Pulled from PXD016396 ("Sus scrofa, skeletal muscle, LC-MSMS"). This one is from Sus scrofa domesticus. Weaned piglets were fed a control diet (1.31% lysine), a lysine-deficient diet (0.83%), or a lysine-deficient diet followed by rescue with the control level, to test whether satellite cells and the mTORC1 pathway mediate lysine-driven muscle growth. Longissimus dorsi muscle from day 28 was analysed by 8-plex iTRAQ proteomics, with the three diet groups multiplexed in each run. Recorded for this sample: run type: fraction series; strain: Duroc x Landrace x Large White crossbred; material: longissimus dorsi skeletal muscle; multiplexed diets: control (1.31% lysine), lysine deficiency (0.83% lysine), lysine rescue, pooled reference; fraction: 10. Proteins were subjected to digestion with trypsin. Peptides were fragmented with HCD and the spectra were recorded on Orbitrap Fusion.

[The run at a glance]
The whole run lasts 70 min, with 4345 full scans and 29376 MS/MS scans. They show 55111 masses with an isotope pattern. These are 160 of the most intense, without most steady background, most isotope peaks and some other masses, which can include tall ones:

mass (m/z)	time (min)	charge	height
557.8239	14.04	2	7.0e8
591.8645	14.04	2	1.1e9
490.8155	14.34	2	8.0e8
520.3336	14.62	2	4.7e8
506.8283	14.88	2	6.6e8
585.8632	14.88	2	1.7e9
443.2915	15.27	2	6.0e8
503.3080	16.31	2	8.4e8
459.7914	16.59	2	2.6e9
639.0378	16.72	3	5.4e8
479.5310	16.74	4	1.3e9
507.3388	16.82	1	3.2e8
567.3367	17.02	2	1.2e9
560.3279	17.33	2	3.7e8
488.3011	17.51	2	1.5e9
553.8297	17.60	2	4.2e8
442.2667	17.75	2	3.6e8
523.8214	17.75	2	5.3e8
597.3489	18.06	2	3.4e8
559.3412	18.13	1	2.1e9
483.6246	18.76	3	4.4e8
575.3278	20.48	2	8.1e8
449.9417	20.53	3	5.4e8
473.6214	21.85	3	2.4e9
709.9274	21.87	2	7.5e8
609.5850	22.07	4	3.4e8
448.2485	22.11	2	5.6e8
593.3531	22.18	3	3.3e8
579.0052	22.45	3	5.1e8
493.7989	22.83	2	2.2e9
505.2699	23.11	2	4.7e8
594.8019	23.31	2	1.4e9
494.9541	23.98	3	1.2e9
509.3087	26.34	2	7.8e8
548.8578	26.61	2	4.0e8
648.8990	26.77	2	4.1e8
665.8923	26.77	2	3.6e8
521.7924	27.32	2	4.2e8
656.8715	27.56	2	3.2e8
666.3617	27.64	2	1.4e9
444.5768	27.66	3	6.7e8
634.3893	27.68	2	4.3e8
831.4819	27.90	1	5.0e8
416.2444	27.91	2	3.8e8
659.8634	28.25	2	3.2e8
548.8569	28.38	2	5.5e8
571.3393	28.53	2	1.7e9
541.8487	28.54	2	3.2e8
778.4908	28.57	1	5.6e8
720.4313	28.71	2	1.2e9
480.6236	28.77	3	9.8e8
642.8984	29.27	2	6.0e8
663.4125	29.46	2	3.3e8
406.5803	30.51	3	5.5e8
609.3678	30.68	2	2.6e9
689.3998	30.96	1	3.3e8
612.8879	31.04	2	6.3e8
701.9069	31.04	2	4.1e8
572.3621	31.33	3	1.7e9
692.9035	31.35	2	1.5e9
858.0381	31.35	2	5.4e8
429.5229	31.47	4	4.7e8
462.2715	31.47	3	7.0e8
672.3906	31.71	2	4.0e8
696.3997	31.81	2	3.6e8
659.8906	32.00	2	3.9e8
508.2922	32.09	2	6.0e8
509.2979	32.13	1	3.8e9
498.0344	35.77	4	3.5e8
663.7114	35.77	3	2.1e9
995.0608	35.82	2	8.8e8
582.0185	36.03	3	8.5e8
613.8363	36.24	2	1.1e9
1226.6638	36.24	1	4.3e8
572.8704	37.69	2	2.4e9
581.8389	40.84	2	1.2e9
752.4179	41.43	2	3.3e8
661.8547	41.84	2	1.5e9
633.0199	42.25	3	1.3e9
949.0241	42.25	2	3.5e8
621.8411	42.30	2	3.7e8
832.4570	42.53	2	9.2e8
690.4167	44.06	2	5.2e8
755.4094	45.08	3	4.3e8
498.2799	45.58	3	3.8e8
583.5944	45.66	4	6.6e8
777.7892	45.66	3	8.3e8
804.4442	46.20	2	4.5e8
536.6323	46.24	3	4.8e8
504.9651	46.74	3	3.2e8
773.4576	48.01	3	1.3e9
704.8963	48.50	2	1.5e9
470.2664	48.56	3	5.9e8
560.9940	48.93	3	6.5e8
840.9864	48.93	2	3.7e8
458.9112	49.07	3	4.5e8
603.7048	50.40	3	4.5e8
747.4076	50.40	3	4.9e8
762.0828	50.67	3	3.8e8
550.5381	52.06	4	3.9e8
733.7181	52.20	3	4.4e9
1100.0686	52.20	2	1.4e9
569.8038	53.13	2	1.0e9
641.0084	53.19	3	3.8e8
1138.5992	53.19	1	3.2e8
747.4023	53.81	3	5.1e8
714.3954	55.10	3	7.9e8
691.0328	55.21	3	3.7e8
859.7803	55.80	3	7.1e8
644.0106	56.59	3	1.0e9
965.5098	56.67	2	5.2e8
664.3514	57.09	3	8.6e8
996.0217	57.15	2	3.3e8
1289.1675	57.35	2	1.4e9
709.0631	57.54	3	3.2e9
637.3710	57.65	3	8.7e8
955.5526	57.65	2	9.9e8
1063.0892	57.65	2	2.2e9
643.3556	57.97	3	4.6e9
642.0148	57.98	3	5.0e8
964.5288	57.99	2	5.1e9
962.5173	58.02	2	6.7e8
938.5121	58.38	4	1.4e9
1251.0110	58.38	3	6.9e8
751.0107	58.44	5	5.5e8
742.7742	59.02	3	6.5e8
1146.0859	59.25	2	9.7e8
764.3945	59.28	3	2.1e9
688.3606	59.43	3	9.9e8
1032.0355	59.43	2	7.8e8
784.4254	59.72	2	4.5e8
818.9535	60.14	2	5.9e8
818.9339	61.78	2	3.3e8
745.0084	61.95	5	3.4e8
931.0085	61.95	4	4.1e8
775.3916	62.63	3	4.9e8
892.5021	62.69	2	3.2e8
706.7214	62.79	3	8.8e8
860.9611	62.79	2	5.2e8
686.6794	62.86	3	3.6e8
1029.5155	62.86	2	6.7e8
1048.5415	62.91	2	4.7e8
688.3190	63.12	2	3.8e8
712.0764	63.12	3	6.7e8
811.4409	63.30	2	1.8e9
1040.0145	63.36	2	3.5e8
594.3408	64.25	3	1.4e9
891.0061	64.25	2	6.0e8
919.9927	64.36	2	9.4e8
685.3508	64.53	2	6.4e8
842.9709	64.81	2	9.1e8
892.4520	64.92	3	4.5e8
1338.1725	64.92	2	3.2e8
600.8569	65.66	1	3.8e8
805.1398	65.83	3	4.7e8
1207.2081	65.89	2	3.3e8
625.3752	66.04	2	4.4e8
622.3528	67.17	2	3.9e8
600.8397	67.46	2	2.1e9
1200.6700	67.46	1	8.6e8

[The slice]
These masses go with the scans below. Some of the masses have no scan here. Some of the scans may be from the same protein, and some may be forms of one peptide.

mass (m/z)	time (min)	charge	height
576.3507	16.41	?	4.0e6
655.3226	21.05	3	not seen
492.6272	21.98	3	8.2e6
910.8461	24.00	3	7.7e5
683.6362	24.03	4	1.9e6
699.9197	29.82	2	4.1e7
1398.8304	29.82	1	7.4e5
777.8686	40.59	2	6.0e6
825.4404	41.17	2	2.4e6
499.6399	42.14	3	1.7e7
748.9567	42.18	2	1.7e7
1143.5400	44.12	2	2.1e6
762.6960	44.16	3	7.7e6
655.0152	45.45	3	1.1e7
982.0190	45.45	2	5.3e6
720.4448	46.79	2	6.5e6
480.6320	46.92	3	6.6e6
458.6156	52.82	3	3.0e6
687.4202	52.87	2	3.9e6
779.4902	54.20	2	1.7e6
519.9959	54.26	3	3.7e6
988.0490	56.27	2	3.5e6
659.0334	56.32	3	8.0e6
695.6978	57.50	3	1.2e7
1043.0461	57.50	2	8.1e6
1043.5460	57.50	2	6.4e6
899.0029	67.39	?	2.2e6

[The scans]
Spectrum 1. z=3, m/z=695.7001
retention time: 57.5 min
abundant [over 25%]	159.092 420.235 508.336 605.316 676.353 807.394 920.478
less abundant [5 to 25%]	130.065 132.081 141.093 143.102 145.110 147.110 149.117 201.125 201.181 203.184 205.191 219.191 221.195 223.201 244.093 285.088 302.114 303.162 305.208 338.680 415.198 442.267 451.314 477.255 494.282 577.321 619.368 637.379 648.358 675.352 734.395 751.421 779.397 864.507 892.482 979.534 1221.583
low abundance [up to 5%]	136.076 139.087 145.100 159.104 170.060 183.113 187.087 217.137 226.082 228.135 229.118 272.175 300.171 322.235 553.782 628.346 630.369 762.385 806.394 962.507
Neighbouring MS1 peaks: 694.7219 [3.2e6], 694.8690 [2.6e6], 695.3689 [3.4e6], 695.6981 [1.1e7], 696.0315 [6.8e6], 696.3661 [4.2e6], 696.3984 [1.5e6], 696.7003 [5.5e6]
Ions assigned: 159.092: imm W, 226.082: internal-NE-H2O, 228.135: internal-LN, 229.118: internal-DL, 244.093: internal-NE, 272.175: internal-LW-CO, 300.171: internal-LW, 302.114: internal-WD, 415.198: internal-LWD, 420.235: b1, 451.314: y1, 477.255: b2, 508.336: y2, 577.321: a3, 605.316: b3, 619.368: y3-H2O, 637.379: y3, 648.358: a4, 676.353: b4, 734.395: y4-NH3, 751.421: y4, 779.397: a5, 807.394: b5, 864.507: y5, 892.482: a6, 920.478: b6, 962.507: y6-NH3, 979.534: y6, 1221.583: b8
Suggested sequence: [+304.2054]-DGQAMLWDLNEGK[+304.2054] 0.99
Source protein: Small ribosomal subunit protein RACK1 (RACK1, P63246)

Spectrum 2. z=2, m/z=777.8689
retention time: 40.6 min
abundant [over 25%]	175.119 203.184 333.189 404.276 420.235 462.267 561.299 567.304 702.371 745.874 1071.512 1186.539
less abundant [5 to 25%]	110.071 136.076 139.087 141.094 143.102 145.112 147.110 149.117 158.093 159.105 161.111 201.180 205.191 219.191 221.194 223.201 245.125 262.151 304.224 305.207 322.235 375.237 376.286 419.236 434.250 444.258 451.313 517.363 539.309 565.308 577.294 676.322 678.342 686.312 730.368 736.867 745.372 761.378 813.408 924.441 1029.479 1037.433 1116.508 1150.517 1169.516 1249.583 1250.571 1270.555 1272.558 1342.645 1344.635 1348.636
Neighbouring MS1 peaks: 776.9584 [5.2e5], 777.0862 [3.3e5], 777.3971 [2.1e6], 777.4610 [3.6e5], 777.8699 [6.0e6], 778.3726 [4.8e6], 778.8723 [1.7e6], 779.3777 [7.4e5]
Ions assigned: 136.076: imm Y, 158.093: y1-NH3, 175.119: y1, 245.125: y2-NH3, 262.151: y2, 375.237: y3, 420.235: b1, 444.258: y4-H2O, 462.267: y4, 539.309: a2, 567.304: b2, 577.294: y5, 678.342: y6, 702.371: a3, 730.368: b3, 745.874: parent-CH4SO²⁺, 761.378: y7-CH4SO, 813.408: b4-CH4SO, 924.441: y8-CH4SO, 1029.479: b6-CH4SO, 1071.512: y9-CH4SO, 1116.508: b7-CH4SO
Suggested sequence: [+304.2054]-DFYM[+15.9949]TDSISR 0.99
Source protein: NADH-ubiquinone oxidoreductase 75 kDa subunit, mitochondrial (NDUFS1, A0A8D1AAL8)

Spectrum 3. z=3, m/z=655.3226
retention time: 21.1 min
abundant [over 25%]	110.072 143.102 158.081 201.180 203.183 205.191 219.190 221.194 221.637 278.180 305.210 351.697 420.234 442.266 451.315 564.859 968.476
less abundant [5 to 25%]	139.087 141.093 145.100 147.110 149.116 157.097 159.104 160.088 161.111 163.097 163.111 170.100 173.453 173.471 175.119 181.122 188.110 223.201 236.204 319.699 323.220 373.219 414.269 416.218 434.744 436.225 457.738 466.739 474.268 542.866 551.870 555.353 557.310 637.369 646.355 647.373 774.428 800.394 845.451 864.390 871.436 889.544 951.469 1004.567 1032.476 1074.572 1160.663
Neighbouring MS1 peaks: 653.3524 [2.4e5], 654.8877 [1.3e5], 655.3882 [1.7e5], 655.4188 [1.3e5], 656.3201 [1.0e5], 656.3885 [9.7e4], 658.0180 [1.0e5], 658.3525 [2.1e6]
Ions assigned: 110.072: imm H, 175.119: y1, 221.637: b1²⁺, 278.180: b2²⁺, 305.210: cleaved tag, 351.697: b3²⁺, 373.219: y3, 414.269: a1, 416.218: b4²⁺, 442.266: b1, 457.738: b5-H2O²⁺, 466.739: b5²⁺, 474.268: y4, 555.353: b2, 864.390: y7, 968.476: y9-CH4SO, 1032.476: y9
Suggested sequence: [+304.2054]-HLM[+15.9949]ETPANEM[+15.9949]TPTR 0.99
Source protein: Cytosol aminopeptidase (LAP3, P28839)

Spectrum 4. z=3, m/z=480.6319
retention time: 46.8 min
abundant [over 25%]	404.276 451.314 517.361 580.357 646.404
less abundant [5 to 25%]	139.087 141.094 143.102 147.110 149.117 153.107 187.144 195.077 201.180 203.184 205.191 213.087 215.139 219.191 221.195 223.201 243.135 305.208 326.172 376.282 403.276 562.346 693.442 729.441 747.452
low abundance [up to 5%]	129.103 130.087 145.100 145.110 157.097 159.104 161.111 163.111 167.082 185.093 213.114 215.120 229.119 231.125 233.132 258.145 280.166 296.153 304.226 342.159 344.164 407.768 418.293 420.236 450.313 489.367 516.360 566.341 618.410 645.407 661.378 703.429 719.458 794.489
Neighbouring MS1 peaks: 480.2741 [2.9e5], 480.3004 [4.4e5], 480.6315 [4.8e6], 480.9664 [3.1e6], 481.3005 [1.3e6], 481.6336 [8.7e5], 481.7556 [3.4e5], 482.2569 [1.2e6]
Ions assigned: 418.293: b1, 451.314: y1, 489.367: a2, 517.361: b2, 562.346: y2-H2O, 580.357: y2, 618.410: a3, 646.404: b3, 693.442: y3, 719.458: a4, 729.441: b4-H2O, 747.452: b4, 794.489: y4
Suggested sequence: [+304.2054]-LVETLEK[+304.2054] 0.99
Source protein: mitogen-activated protein kinase kinase kinase (MAP3K5, A0A0B8RZE0)

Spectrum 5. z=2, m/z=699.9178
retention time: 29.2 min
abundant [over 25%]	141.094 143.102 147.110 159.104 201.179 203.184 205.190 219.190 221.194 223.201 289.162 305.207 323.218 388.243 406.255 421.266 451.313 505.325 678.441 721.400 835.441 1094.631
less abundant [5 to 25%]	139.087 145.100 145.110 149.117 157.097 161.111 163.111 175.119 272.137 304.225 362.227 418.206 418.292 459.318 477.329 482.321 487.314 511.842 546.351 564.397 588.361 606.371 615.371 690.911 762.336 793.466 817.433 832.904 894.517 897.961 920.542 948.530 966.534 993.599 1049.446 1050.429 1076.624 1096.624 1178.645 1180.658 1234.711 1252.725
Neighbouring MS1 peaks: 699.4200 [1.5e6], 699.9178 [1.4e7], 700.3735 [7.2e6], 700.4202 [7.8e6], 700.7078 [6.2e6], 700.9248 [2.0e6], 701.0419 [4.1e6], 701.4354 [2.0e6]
Ions assigned: 406.255: b1, 451.313: y1, 477.329: a2, 487.314: b2-H2O, 505.325: b2, 564.397: y2, 678.441: y3, 690.911: parent-H2O²⁺, 721.400: b4, 817.433: b5-H2O, 835.441: b5, 894.517: y5, 948.530: b6, 993.599: y6
Suggested sequence: [+304.2054]-TVSENLK[+304.2054] 0.95
Source protein: DNA helicase MCM8 (MCM8, A0A4X1UGC9)

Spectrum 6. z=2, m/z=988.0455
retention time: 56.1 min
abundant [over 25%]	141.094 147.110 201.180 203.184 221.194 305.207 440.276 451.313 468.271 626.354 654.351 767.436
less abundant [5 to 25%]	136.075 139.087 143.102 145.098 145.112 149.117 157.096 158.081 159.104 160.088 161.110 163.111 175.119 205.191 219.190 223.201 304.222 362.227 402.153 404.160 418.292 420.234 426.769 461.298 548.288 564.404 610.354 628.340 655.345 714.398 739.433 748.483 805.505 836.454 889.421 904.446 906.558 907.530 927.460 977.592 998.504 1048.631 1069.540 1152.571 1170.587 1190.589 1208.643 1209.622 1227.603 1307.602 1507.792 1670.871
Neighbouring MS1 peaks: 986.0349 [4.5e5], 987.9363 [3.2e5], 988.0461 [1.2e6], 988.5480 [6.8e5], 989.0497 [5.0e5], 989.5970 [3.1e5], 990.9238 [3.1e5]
Ions assigned: 136.075: imm Y, 404.160: internal-C[+57.0215]AAT, 440.276: a1, 451.313: y1, 468.271: b1, 564.404: y2, 626.354: a2, 654.351: b2, 739.433: a3, 748.483: y4, 767.436: b3, 805.505: y5, 906.558: y6, 927.460: b4, 977.592: y7, 998.504: b5, 1048.631: y8, 1069.540: b6, 1152.571: b7-H2O, 1170.587: b7, 1208.643: y9, 1209.622: b8-H2O, 1227.603: b8
Suggested sequence: [+304.2054]-YWLC[+57.0215]AATGPSIK[+304.2054] 0.99
Source protein: Small ribosomal subunit protein RACK1 (RACK1, P63246)

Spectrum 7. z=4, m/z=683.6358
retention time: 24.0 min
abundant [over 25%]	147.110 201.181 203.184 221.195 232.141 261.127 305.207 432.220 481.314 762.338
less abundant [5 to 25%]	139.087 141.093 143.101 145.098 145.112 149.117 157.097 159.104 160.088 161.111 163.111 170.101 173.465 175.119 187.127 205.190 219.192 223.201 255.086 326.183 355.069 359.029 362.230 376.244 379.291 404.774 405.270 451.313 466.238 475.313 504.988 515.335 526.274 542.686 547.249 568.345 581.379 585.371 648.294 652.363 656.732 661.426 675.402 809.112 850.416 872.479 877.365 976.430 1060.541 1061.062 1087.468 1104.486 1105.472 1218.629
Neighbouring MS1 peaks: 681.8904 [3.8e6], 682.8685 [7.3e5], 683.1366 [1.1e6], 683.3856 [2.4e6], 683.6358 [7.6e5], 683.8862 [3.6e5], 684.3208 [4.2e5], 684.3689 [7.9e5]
Ions assigned: 175.119: y1, 232.141: y2, 376.244: b1, 404.774: b2²⁺, 432.220: y4, 504.988: b6³⁺, 542.686: b7³⁺, 547.249: y5, 585.371: b8³⁺, 648.294: y6, 656.732: b10³⁺, 762.338: y7, 877.365: y8, 976.430: y9, 1087.468: y10-NH3, 1104.486: y10
Suggested sequence: [+304.2054]-AK[+304.2054]NGK[+304.2054]TIQVDNTDAEGR selected as M+2 0.65; [+304.2054]-AK[+304.2054]N[+0.9840]GK[+304.2054]TIQVDNTDAEGR selected as M+1 0.30
A deamidated peptide is hard to tell from a heavier isotope of the unmodified one.
Source protein: Cytosol aminopeptidase (LAP3, P28839)

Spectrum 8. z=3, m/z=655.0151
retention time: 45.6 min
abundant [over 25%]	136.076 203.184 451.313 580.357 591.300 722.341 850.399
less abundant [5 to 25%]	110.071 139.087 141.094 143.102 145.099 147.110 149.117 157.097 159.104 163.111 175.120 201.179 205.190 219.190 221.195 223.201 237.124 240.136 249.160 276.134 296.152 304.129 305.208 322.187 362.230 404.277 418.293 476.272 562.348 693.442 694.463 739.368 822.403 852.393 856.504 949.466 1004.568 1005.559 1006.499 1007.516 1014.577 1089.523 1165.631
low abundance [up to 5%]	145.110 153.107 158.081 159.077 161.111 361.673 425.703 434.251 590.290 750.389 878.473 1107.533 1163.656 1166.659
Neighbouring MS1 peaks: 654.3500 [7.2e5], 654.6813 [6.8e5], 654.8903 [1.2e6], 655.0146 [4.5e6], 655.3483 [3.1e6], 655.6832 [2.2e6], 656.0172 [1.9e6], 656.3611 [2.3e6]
Ions assigned: 136.076: imm Y, 157.097: internal-VG, 159.077: internal-GT, 362.230: b1, 451.313: y1, 476.272: b2, 562.348: y2-H2O, 580.357: y2, 591.300: b3, 693.442: y3, 722.341: b4, 822.403: a5, 850.399: b5, 856.504: y4, 949.466: b6, 1014.577: y6, 1089.523: b8-H2O, 1107.533: b8
Suggested sequence: [+304.2054]-GNDMQVGTYIEK[+304.2054] 0.99
Source protein: NADH-ubiquinone oxidoreductase 75 kDa subunit, mitochondrial (NDUFS1, A0A8D1AAL8)

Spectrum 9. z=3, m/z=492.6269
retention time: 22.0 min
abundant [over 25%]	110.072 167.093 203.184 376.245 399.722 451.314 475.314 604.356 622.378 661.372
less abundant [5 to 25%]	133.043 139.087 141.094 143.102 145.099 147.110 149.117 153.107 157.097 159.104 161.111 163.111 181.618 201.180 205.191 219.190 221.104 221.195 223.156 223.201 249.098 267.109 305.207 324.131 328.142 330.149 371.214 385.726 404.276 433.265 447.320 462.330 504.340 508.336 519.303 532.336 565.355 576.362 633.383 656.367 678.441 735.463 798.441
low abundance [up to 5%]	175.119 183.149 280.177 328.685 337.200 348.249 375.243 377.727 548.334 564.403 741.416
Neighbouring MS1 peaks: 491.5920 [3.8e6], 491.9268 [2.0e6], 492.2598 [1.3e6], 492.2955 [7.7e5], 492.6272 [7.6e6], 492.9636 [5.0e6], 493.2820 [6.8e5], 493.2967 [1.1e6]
Ions assigned: 110.072: imm H, 371.214: b4²⁺, 399.722: b5²⁺, 451.314: y1, 548.334: y2-NH3, 565.355: y2, 678.441: y3, 735.463: y4, 741.416: b4, 798.441: b5
Suggested sequence: [+304.2054]-HGLEGLNK[+304.2054] 0.45; none of these 0.55
Source protein: Asparagine synthetase domain-containing protein 1 (ASNSD1, A0A4X1TNN8), if the peptide is right

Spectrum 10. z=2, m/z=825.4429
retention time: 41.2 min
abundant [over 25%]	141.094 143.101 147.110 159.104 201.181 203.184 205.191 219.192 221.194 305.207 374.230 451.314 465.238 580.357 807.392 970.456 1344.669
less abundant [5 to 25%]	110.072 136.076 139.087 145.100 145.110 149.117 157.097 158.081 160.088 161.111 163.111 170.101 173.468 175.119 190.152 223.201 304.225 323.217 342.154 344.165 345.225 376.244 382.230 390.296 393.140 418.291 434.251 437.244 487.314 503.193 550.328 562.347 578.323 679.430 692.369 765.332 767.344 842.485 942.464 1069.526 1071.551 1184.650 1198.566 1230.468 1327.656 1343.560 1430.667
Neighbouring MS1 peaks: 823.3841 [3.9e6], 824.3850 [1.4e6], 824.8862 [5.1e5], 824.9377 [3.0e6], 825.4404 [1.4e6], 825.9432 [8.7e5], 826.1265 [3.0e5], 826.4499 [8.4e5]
Ions assigned: 136.076: imm Y, 393.140: internal-NDY, 437.244: a1, 451.314: y1, 465.238: b1, 550.328: a2, 562.347: y2-H2O, 578.323: b2, 580.357: y2, 679.430: y3, 692.369: b3, 807.392: b4, 842.485: y4, 942.464: a5, 970.456: b5, 1069.526: b6, 1071.551: y6, 1184.650: y7, 1198.566: b7
Suggested sequence: [+304.2054]-C[+57.0215]INDYVEK[+304.2054] selected as M+1 0.99
Source protein: Alpha-1-antitrypsin (SERPINA1, P50447)

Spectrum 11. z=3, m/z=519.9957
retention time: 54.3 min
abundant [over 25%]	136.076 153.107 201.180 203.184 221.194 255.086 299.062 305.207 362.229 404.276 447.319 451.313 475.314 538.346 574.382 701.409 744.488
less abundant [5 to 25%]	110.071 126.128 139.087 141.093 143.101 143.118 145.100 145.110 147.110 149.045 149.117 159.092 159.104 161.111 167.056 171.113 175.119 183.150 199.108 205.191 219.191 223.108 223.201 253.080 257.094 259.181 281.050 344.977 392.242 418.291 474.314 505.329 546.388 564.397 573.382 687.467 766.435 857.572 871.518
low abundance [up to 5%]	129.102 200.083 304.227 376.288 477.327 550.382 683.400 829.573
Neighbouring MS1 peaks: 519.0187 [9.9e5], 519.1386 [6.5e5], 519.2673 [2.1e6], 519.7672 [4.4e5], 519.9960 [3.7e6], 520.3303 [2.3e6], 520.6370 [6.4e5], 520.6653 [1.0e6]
Ions assigned: 136.076: imm Y, 143.118: internal-LG-CO, 171.113: internal-LG, 362.229: b1, 447.319: a2, 451.313: y1, 475.314: b2, 538.346: y2, 546.388: a3, 574.382: b3, 683.400: y3-H2O, 687.467: b4, 701.409: y3, 744.488: b5, 829.573: a6, 857.572: b6, 871.518: y5
Suggested sequence: [+304.2054]-GLVLGIYSK[+304.2054] 0.99
Source protein: Cytosol aminopeptidase (LAP3, P28839)

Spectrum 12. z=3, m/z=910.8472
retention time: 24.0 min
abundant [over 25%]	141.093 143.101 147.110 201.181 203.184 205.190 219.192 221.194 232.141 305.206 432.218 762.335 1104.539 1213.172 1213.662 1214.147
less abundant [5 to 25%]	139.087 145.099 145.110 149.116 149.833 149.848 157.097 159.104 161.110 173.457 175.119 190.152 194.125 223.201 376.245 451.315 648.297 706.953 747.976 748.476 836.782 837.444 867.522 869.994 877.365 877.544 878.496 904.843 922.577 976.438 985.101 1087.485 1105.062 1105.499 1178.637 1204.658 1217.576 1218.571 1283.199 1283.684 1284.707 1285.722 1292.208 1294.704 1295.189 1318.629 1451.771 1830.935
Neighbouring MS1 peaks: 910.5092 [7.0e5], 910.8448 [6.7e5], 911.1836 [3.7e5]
Ions assigned: 175.119: y1, 232.141: y2, 376.245: b1, 432.218: y4, 648.297: y6, 706.953: b5²⁺, 748.476: b6-H2O²⁺, 762.335: y7, 877.365: y8, 904.843: parent-H2O³⁺, 976.438: y9, 985.101: b10²⁺, 1087.485: y10-NH3, 1217.576: y11, 1318.629: y12
Suggested sequence: [+304.2054]-AK[+304.2054]N[+0.9840]GK[+304.2054]TIQVDNTDAEGR 0.50; [+304.2054]-AK[+304.2054]NGK[+304.2054]TIQVDNTDAEGR selected as M+1 0.40
A deamidated peptide is hard to tell from a heavier isotope of the unmodified one.
Source protein: Cytosol aminopeptidase (LAP3, P28839)

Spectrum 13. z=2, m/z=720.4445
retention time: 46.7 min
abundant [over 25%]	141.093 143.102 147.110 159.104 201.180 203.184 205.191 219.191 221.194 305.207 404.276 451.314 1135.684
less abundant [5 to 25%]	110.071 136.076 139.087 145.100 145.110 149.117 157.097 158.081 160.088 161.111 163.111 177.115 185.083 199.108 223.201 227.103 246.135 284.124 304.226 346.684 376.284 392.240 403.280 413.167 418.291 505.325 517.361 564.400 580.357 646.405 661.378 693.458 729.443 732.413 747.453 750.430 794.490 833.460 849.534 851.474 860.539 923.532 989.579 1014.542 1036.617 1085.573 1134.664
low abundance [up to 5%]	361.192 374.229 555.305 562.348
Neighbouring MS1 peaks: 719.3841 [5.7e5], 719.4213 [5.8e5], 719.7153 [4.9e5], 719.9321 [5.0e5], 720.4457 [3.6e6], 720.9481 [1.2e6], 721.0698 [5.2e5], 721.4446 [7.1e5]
The same neutral mass as scan 4, at another charge and at about the same time. Shared peaks include that scan's b1, b2, b3, b4, y1, y2 and y4.
Ions assigned: 418.291: b1, 451.314: y1, 517.361: b2, 562.348: y2-H2O, 580.357: y2, 646.405: b3, 729.443: b4-H2O, 747.453: b4, 794.490: y4, 860.539: b5, 923.532: y5, 989.579: b6
Suggested sequence: [+304.2054]-LVETLEK[+304.2054] 0.98
Source protein: mitogen-activated protein kinase kinase kinase (MAP3K5, A0A0B8RZE0)

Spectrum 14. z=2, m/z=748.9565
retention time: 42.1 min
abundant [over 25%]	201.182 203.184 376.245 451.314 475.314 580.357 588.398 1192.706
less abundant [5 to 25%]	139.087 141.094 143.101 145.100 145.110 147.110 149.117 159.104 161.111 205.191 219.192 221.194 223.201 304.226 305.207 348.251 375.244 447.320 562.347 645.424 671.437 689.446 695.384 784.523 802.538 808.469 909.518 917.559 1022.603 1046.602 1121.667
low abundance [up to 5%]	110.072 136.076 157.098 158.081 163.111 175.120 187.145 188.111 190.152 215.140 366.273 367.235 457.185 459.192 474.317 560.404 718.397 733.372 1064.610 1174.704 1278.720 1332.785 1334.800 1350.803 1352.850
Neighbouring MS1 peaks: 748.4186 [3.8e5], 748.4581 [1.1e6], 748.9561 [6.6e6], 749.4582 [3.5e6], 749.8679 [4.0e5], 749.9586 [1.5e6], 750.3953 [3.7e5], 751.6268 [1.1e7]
Ions assigned: 187.145: internal-LT-CO, 215.140: internal-LT, 348.251: a1, 376.245: b1, 447.320: a2, 451.314: y1, 475.314: b2, 560.404: a3, 562.347: y2-H2O, 580.357: y2, 588.398: b3, 671.437: b4-H2O, 689.446: b4, 695.384: y3, 784.523: b5-H2O, 802.538: b5, 808.469: y4, 909.518: y5, 917.559: b6, 1022.603: y6, 1046.602: b7, 1121.667: y7
Suggested sequence: [+304.2054]-AVLTIDEK[+304.2054] 0.99
Source protein: Alpha-1-antitrypsin (SERPINA1, P50447)

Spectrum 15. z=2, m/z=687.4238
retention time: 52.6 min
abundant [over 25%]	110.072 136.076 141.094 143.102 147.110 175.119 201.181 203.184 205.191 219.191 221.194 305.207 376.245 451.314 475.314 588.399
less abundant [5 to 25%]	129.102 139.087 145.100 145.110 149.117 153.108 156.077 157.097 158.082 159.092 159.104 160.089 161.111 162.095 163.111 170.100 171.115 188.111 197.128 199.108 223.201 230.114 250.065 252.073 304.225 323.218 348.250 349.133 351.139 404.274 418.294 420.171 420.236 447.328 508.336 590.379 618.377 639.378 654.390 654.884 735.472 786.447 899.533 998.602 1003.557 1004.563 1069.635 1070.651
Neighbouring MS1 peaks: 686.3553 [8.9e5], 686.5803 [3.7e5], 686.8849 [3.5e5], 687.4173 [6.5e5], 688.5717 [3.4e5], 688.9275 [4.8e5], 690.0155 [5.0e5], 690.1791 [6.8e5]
Ions assigned: 348.250: a1, 376.245: b1, 447.328: a2, 451.314: y1, 475.314: b2, 508.336: y2, 588.399: b3, 639.378: y3, 735.472: b4, 786.447: y4, 899.533: y5, 998.602: y6
Suggested sequence: [+304.2054]-AVLFMGK[+304.2054] 0.99
Source protein: Alpha-1-antitrypsin (SERPINA1, P50447)

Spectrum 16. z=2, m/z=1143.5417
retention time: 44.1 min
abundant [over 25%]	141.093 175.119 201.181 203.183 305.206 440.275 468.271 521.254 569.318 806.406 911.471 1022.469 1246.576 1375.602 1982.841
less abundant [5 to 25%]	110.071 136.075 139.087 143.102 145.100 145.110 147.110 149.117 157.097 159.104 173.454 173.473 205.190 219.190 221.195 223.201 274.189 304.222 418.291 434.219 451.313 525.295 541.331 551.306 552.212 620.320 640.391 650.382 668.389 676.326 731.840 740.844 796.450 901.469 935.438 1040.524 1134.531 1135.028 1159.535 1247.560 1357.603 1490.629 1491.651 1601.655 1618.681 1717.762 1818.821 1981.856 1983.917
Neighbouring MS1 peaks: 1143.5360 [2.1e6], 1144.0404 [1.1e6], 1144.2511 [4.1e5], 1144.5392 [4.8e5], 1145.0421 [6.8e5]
Ions assigned: 110.071: imm H, 136.075: imm Y, 175.119: y1, 274.189: y2, 434.219: y3, 440.275: a1, 468.271: b1, 521.254: y4, 541.331: a2, 551.306: b2-H2O, 569.318: b2, 620.320: y5, 640.391: a3, 650.382: b3-H2O, 668.389: b3, 676.326: b9²⁺, 731.840: b10-H2O²⁺, 740.844: b10²⁺, 796.450: b4, 806.406: y6, 911.471: b5, 935.438: y7, 1022.469: y8, 1040.524: b6, 1134.531: parent-H2O²⁺, 1135.028: parent-NH3²⁺, 1159.535: y9, 1246.576: y10, 1247.560: b8-NH3, 1357.603: y11-H2O, 1375.602: y11, 1490.629: y12, 1601.655: y13-NH3, 1618.681: y13, 1717.762: y14, 1818.821: y15
Suggested sequence: [+304.2054]-YTVQDESHSEWVSC[+57.0215]VR 0.99
Source protein: Small ribosomal subunit protein RACK1 (RACK1, P63246)

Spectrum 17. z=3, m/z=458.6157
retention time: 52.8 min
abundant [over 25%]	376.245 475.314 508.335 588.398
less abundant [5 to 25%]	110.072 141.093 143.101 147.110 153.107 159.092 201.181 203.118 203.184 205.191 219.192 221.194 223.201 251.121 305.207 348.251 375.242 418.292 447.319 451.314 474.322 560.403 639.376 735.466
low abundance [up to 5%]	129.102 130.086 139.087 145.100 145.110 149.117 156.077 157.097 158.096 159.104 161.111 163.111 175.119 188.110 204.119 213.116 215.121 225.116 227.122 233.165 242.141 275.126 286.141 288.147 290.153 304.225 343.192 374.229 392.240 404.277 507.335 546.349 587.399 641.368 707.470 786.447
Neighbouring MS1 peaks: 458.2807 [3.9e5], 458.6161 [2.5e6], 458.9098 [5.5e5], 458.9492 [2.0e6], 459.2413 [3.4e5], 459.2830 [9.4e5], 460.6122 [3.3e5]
Same neutral mass as scan 15, at another charge and at about the same time. Shared peaks include scan 15's b1, b2, b3, b4, y1, y2, y3 and y4.
Ions assigned: 348.251: a1, 376.245: b1, 447.319: a2, 451.314: y1, 475.314: b2, 508.335: y2, 560.403: a3, 588.398: b3, 639.376: y3, 707.470: a4, 735.466: b4, 786.447: y4
Suggested sequence: [+304.2054]-AVLFMGK[+304.2054] 0.99
Source protein: Alpha-1-antitrypsin (SERPINA1, P50447)

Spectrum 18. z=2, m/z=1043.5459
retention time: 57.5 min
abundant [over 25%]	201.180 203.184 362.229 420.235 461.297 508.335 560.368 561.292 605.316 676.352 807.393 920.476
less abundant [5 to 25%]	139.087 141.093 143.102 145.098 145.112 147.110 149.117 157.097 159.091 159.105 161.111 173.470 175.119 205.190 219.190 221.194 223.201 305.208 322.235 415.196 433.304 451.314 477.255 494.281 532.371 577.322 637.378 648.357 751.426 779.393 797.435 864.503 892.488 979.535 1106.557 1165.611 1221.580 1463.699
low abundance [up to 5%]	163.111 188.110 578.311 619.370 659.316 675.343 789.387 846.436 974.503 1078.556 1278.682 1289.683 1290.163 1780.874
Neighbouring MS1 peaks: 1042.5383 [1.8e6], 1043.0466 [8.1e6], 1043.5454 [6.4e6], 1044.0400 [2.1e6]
Ions assigned: 159.091: imm W, 305.208: cleaved tag, 415.196: internal-LWD, 420.235: b1, 433.304: y1-H2O, 451.314: y1, 477.255: b2, 508.335: y2, 577.322: a3, 605.316: b3, 619.370: y3-H2O, 637.378: y3, 648.357: a4, 659.316: b4-NH3, 676.352: b4, 751.426: y4, 779.393: a5, 789.387: b5-H2O, 807.393: b5, 864.503: y5, 920.476: b6, 979.535: y6, 1078.556: a7, 1106.557: b7, 1165.611: y7, 1221.580: b8, 1278.682: y8
Suggested sequence: [+304.2054]-DGQAMLWDLNEGK[+304.2054] selected as M+1 0.99
Source protein: Small ribosomal subunit protein RACK1 (RACK1, P63246)

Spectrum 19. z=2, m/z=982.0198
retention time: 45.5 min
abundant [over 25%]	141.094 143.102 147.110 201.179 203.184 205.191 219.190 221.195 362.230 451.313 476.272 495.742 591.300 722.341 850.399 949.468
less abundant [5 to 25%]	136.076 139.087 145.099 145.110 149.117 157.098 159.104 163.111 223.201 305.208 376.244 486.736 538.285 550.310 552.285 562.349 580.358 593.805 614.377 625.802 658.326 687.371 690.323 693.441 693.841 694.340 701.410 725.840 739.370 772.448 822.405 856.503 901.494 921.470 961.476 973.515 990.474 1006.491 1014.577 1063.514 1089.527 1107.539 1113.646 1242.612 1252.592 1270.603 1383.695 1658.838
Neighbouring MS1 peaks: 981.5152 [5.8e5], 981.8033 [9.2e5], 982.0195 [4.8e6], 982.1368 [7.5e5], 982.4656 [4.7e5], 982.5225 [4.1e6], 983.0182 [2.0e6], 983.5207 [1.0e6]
The same neutral mass as scan 8, at another charge and at about the same time. Shared peaks include that scan's b5, b6, b8, y1, y2, y3, y4 and y6.
Ions assigned: 136.076: imm Y, 157.098: internal-VG, 362.230: b1, 451.313: y1, 476.272: b2, 562.349: y2-H2O, 580.358: y2, 591.300: b3, 693.441: y3, 722.341: b4, 822.405: a5, 850.399: b5, 856.503: y4, 921.470: a6, 949.468: b6, 973.515: parent-NH3²⁺, 1006.491: b7, 1014.577: y6, 1089.527: b8-H2O, 1107.539: b8, 1113.646: y7, 1252.592: b9-H2O, 1270.603: b9, 1383.695: b10
Suggested sequence: [+304.2054]-GNDMQVGTYIEK[+304.2054] 0.99
Source protein: NADH-ubiquinone oxidoreductase 75 kDa subunit, mitochondrial (NDUFS1, A0A8D1AAL8)
Looks chimeric with: [+304.2054]-ASSHSTDLM[+15.9949]EAMAM[+15.9949]GSVEASYK[+304.2054]/3 at m/z 981.80, with 550.310: b3, 614.377: y2, 687.371: b4, 701.410: y3, 772.448: y4, 901.494: y5, 990.474: b7

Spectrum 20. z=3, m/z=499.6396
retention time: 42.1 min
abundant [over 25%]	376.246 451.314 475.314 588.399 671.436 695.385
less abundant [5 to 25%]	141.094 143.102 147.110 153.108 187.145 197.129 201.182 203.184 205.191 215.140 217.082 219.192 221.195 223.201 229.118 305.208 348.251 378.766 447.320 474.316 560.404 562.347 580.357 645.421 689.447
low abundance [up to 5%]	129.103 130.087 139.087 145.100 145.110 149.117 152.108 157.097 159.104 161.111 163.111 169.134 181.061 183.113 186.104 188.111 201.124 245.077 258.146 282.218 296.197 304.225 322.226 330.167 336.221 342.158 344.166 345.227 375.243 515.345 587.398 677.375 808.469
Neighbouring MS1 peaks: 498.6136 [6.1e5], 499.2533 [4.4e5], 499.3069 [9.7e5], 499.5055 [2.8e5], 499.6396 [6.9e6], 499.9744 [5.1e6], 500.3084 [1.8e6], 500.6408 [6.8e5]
Same neutral mass as scan 14, in a different charge state and at about the same time. Shared peaks include that scan's b1, b2, b3, b4, y1, y2, y3 and y4.
Ions assigned: 201.124: internal-ID-CO, 217.082: internal-DE-CO, 229.118: internal-ID, 245.077: internal-DE, 330.167: internal-TID, 348.251: a1, 376.246: b1, 447.320: a2, 451.314: y1, 475.314: b2, 560.404: a3, 562.347: y2-H2O, 580.357: y2, 588.399: b3, 671.436: b4-H2O, 677.375: y3-H2O, 689.447: b4, 695.385: y3, 808.469: y4
Suggested sequence: [+304.2054]-AVLTIDEK[+304.2054] 0.99
Source protein: Alpha-1-antitrypsin (SERPINA1, P50447)

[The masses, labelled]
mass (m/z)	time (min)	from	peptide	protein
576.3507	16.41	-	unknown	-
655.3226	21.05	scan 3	[+304.2054]-HLM[+15.9949]ETPANEM[+15.9949]TPTR	LAP3
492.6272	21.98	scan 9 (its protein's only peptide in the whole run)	[+304.2054]-HGLEGLNK[+304.2054] (only a guess)	ASNSD1, if the peptide is right (rests on one peptide)
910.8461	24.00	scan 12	[+304.2054]-AK[+304.2054]N[+0.9840]GK[+304.2054]TIQVDNTDAEGR (uncertain)	LAP3
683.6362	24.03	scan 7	[+304.2054]-AK[+304.2054]NGK[+304.2054]TIQVDNTDAEGR selected as M+2 (uncertain)	LAP3
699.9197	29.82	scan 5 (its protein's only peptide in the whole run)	[+304.2054]-TVSENLK[+304.2054]	MCM8 (rests on one peptide)
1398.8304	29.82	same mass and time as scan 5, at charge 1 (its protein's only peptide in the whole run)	[+304.2054]-TVSENLK[+304.2054]	MCM8 (rests on one peptide)
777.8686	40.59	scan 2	[+304.2054]-DFYM[+15.9949]TDSISR	NDUFS1
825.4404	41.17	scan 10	[+304.2054]-C[+57.0215]INDYVEK[+304.2054] selected as M+1	SERPINA1
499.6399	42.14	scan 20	[+304.2054]-AVLTIDEK[+304.2054]	SERPINA1
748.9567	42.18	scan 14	[+304.2054]-AVLTIDEK[+304.2054]	SERPINA1
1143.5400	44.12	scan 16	[+304.2054]-YTVQDESHSEWVSC[+57.0215]VR	RACK1
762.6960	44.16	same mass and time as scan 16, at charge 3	[+304.2054]-YTVQDESHSEWVSC[+57.0215]VR	RACK1
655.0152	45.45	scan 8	[+304.2054]-GNDMQVGTYIEK[+304.2054]	NDUFS1
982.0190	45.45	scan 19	[+304.2054]-GNDMQVGTYIEK[+304.2054]	NDUFS1
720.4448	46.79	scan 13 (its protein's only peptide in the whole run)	[+304.2054]-LVETLEK[+304.2054]	MAP3K5 (rests on one peptide)
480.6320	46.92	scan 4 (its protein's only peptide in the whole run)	[+304.2054]-LVETLEK[+304.2054]	MAP3K5 (rests on one peptide)
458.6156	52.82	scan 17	[+304.2054]-AVLFMGK[+304.2054]	SERPINA1
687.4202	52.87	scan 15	[+304.2054]-AVLFMGK[+304.2054]	SERPINA1
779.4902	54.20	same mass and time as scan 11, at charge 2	[+304.2054]-GLVLGIYSK[+304.2054]	LAP3
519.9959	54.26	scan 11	[+304.2054]-GLVLGIYSK[+304.2054]	LAP3
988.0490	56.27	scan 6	[+304.2054]-YWLC[+57.0215]AATGPSIK[+304.2054]	RACK1
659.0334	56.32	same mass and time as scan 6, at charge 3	[+304.2054]-YWLC[+57.0215]AATGPSIK[+304.2054]	RACK1
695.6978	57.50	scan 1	[+304.2054]-DGQAMLWDLNEGK[+304.2054]	RACK1
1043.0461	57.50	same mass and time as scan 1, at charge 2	[+304.2054]-DGQAMLWDLNEGK[+304.2054]	RACK1
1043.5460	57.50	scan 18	[+304.2054]-DGQAMLWDLNEGK[+304.2054] selected as M+1	RACK1
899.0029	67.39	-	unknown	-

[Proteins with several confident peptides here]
- Scans 1, 6, 16 and 18: 3 peptides of Small ribosomal subunit protein RACK1 (RACK1, P63246). These scans cover residues 140-155, 213-225 and 246-257 of its 317 residues.
- Scans 2, 8 and 19: 2 peptides of NADH-ubiquinone oxidoreductase 75 kDa subunit, mitochondrial (NDUFS1, A0A8D1AAL8). These scans cover residues 223-234 and 715-724 of its 749 residues.
- Scans 3, 7, 11 and 12: 3 peptides of Cytosol aminopeptidase (LAP3, P28839). These scans cover residues 35-43, 201-214 and 352-368 of its 519 residues.
- Scans 10, 14, 15, 17 and 20: 3 peptides of Alpha-1-antitrypsin (SERPINA1, P50447). These scans cover residues 183-190, 363-370 and 408-414 of its 421 residues.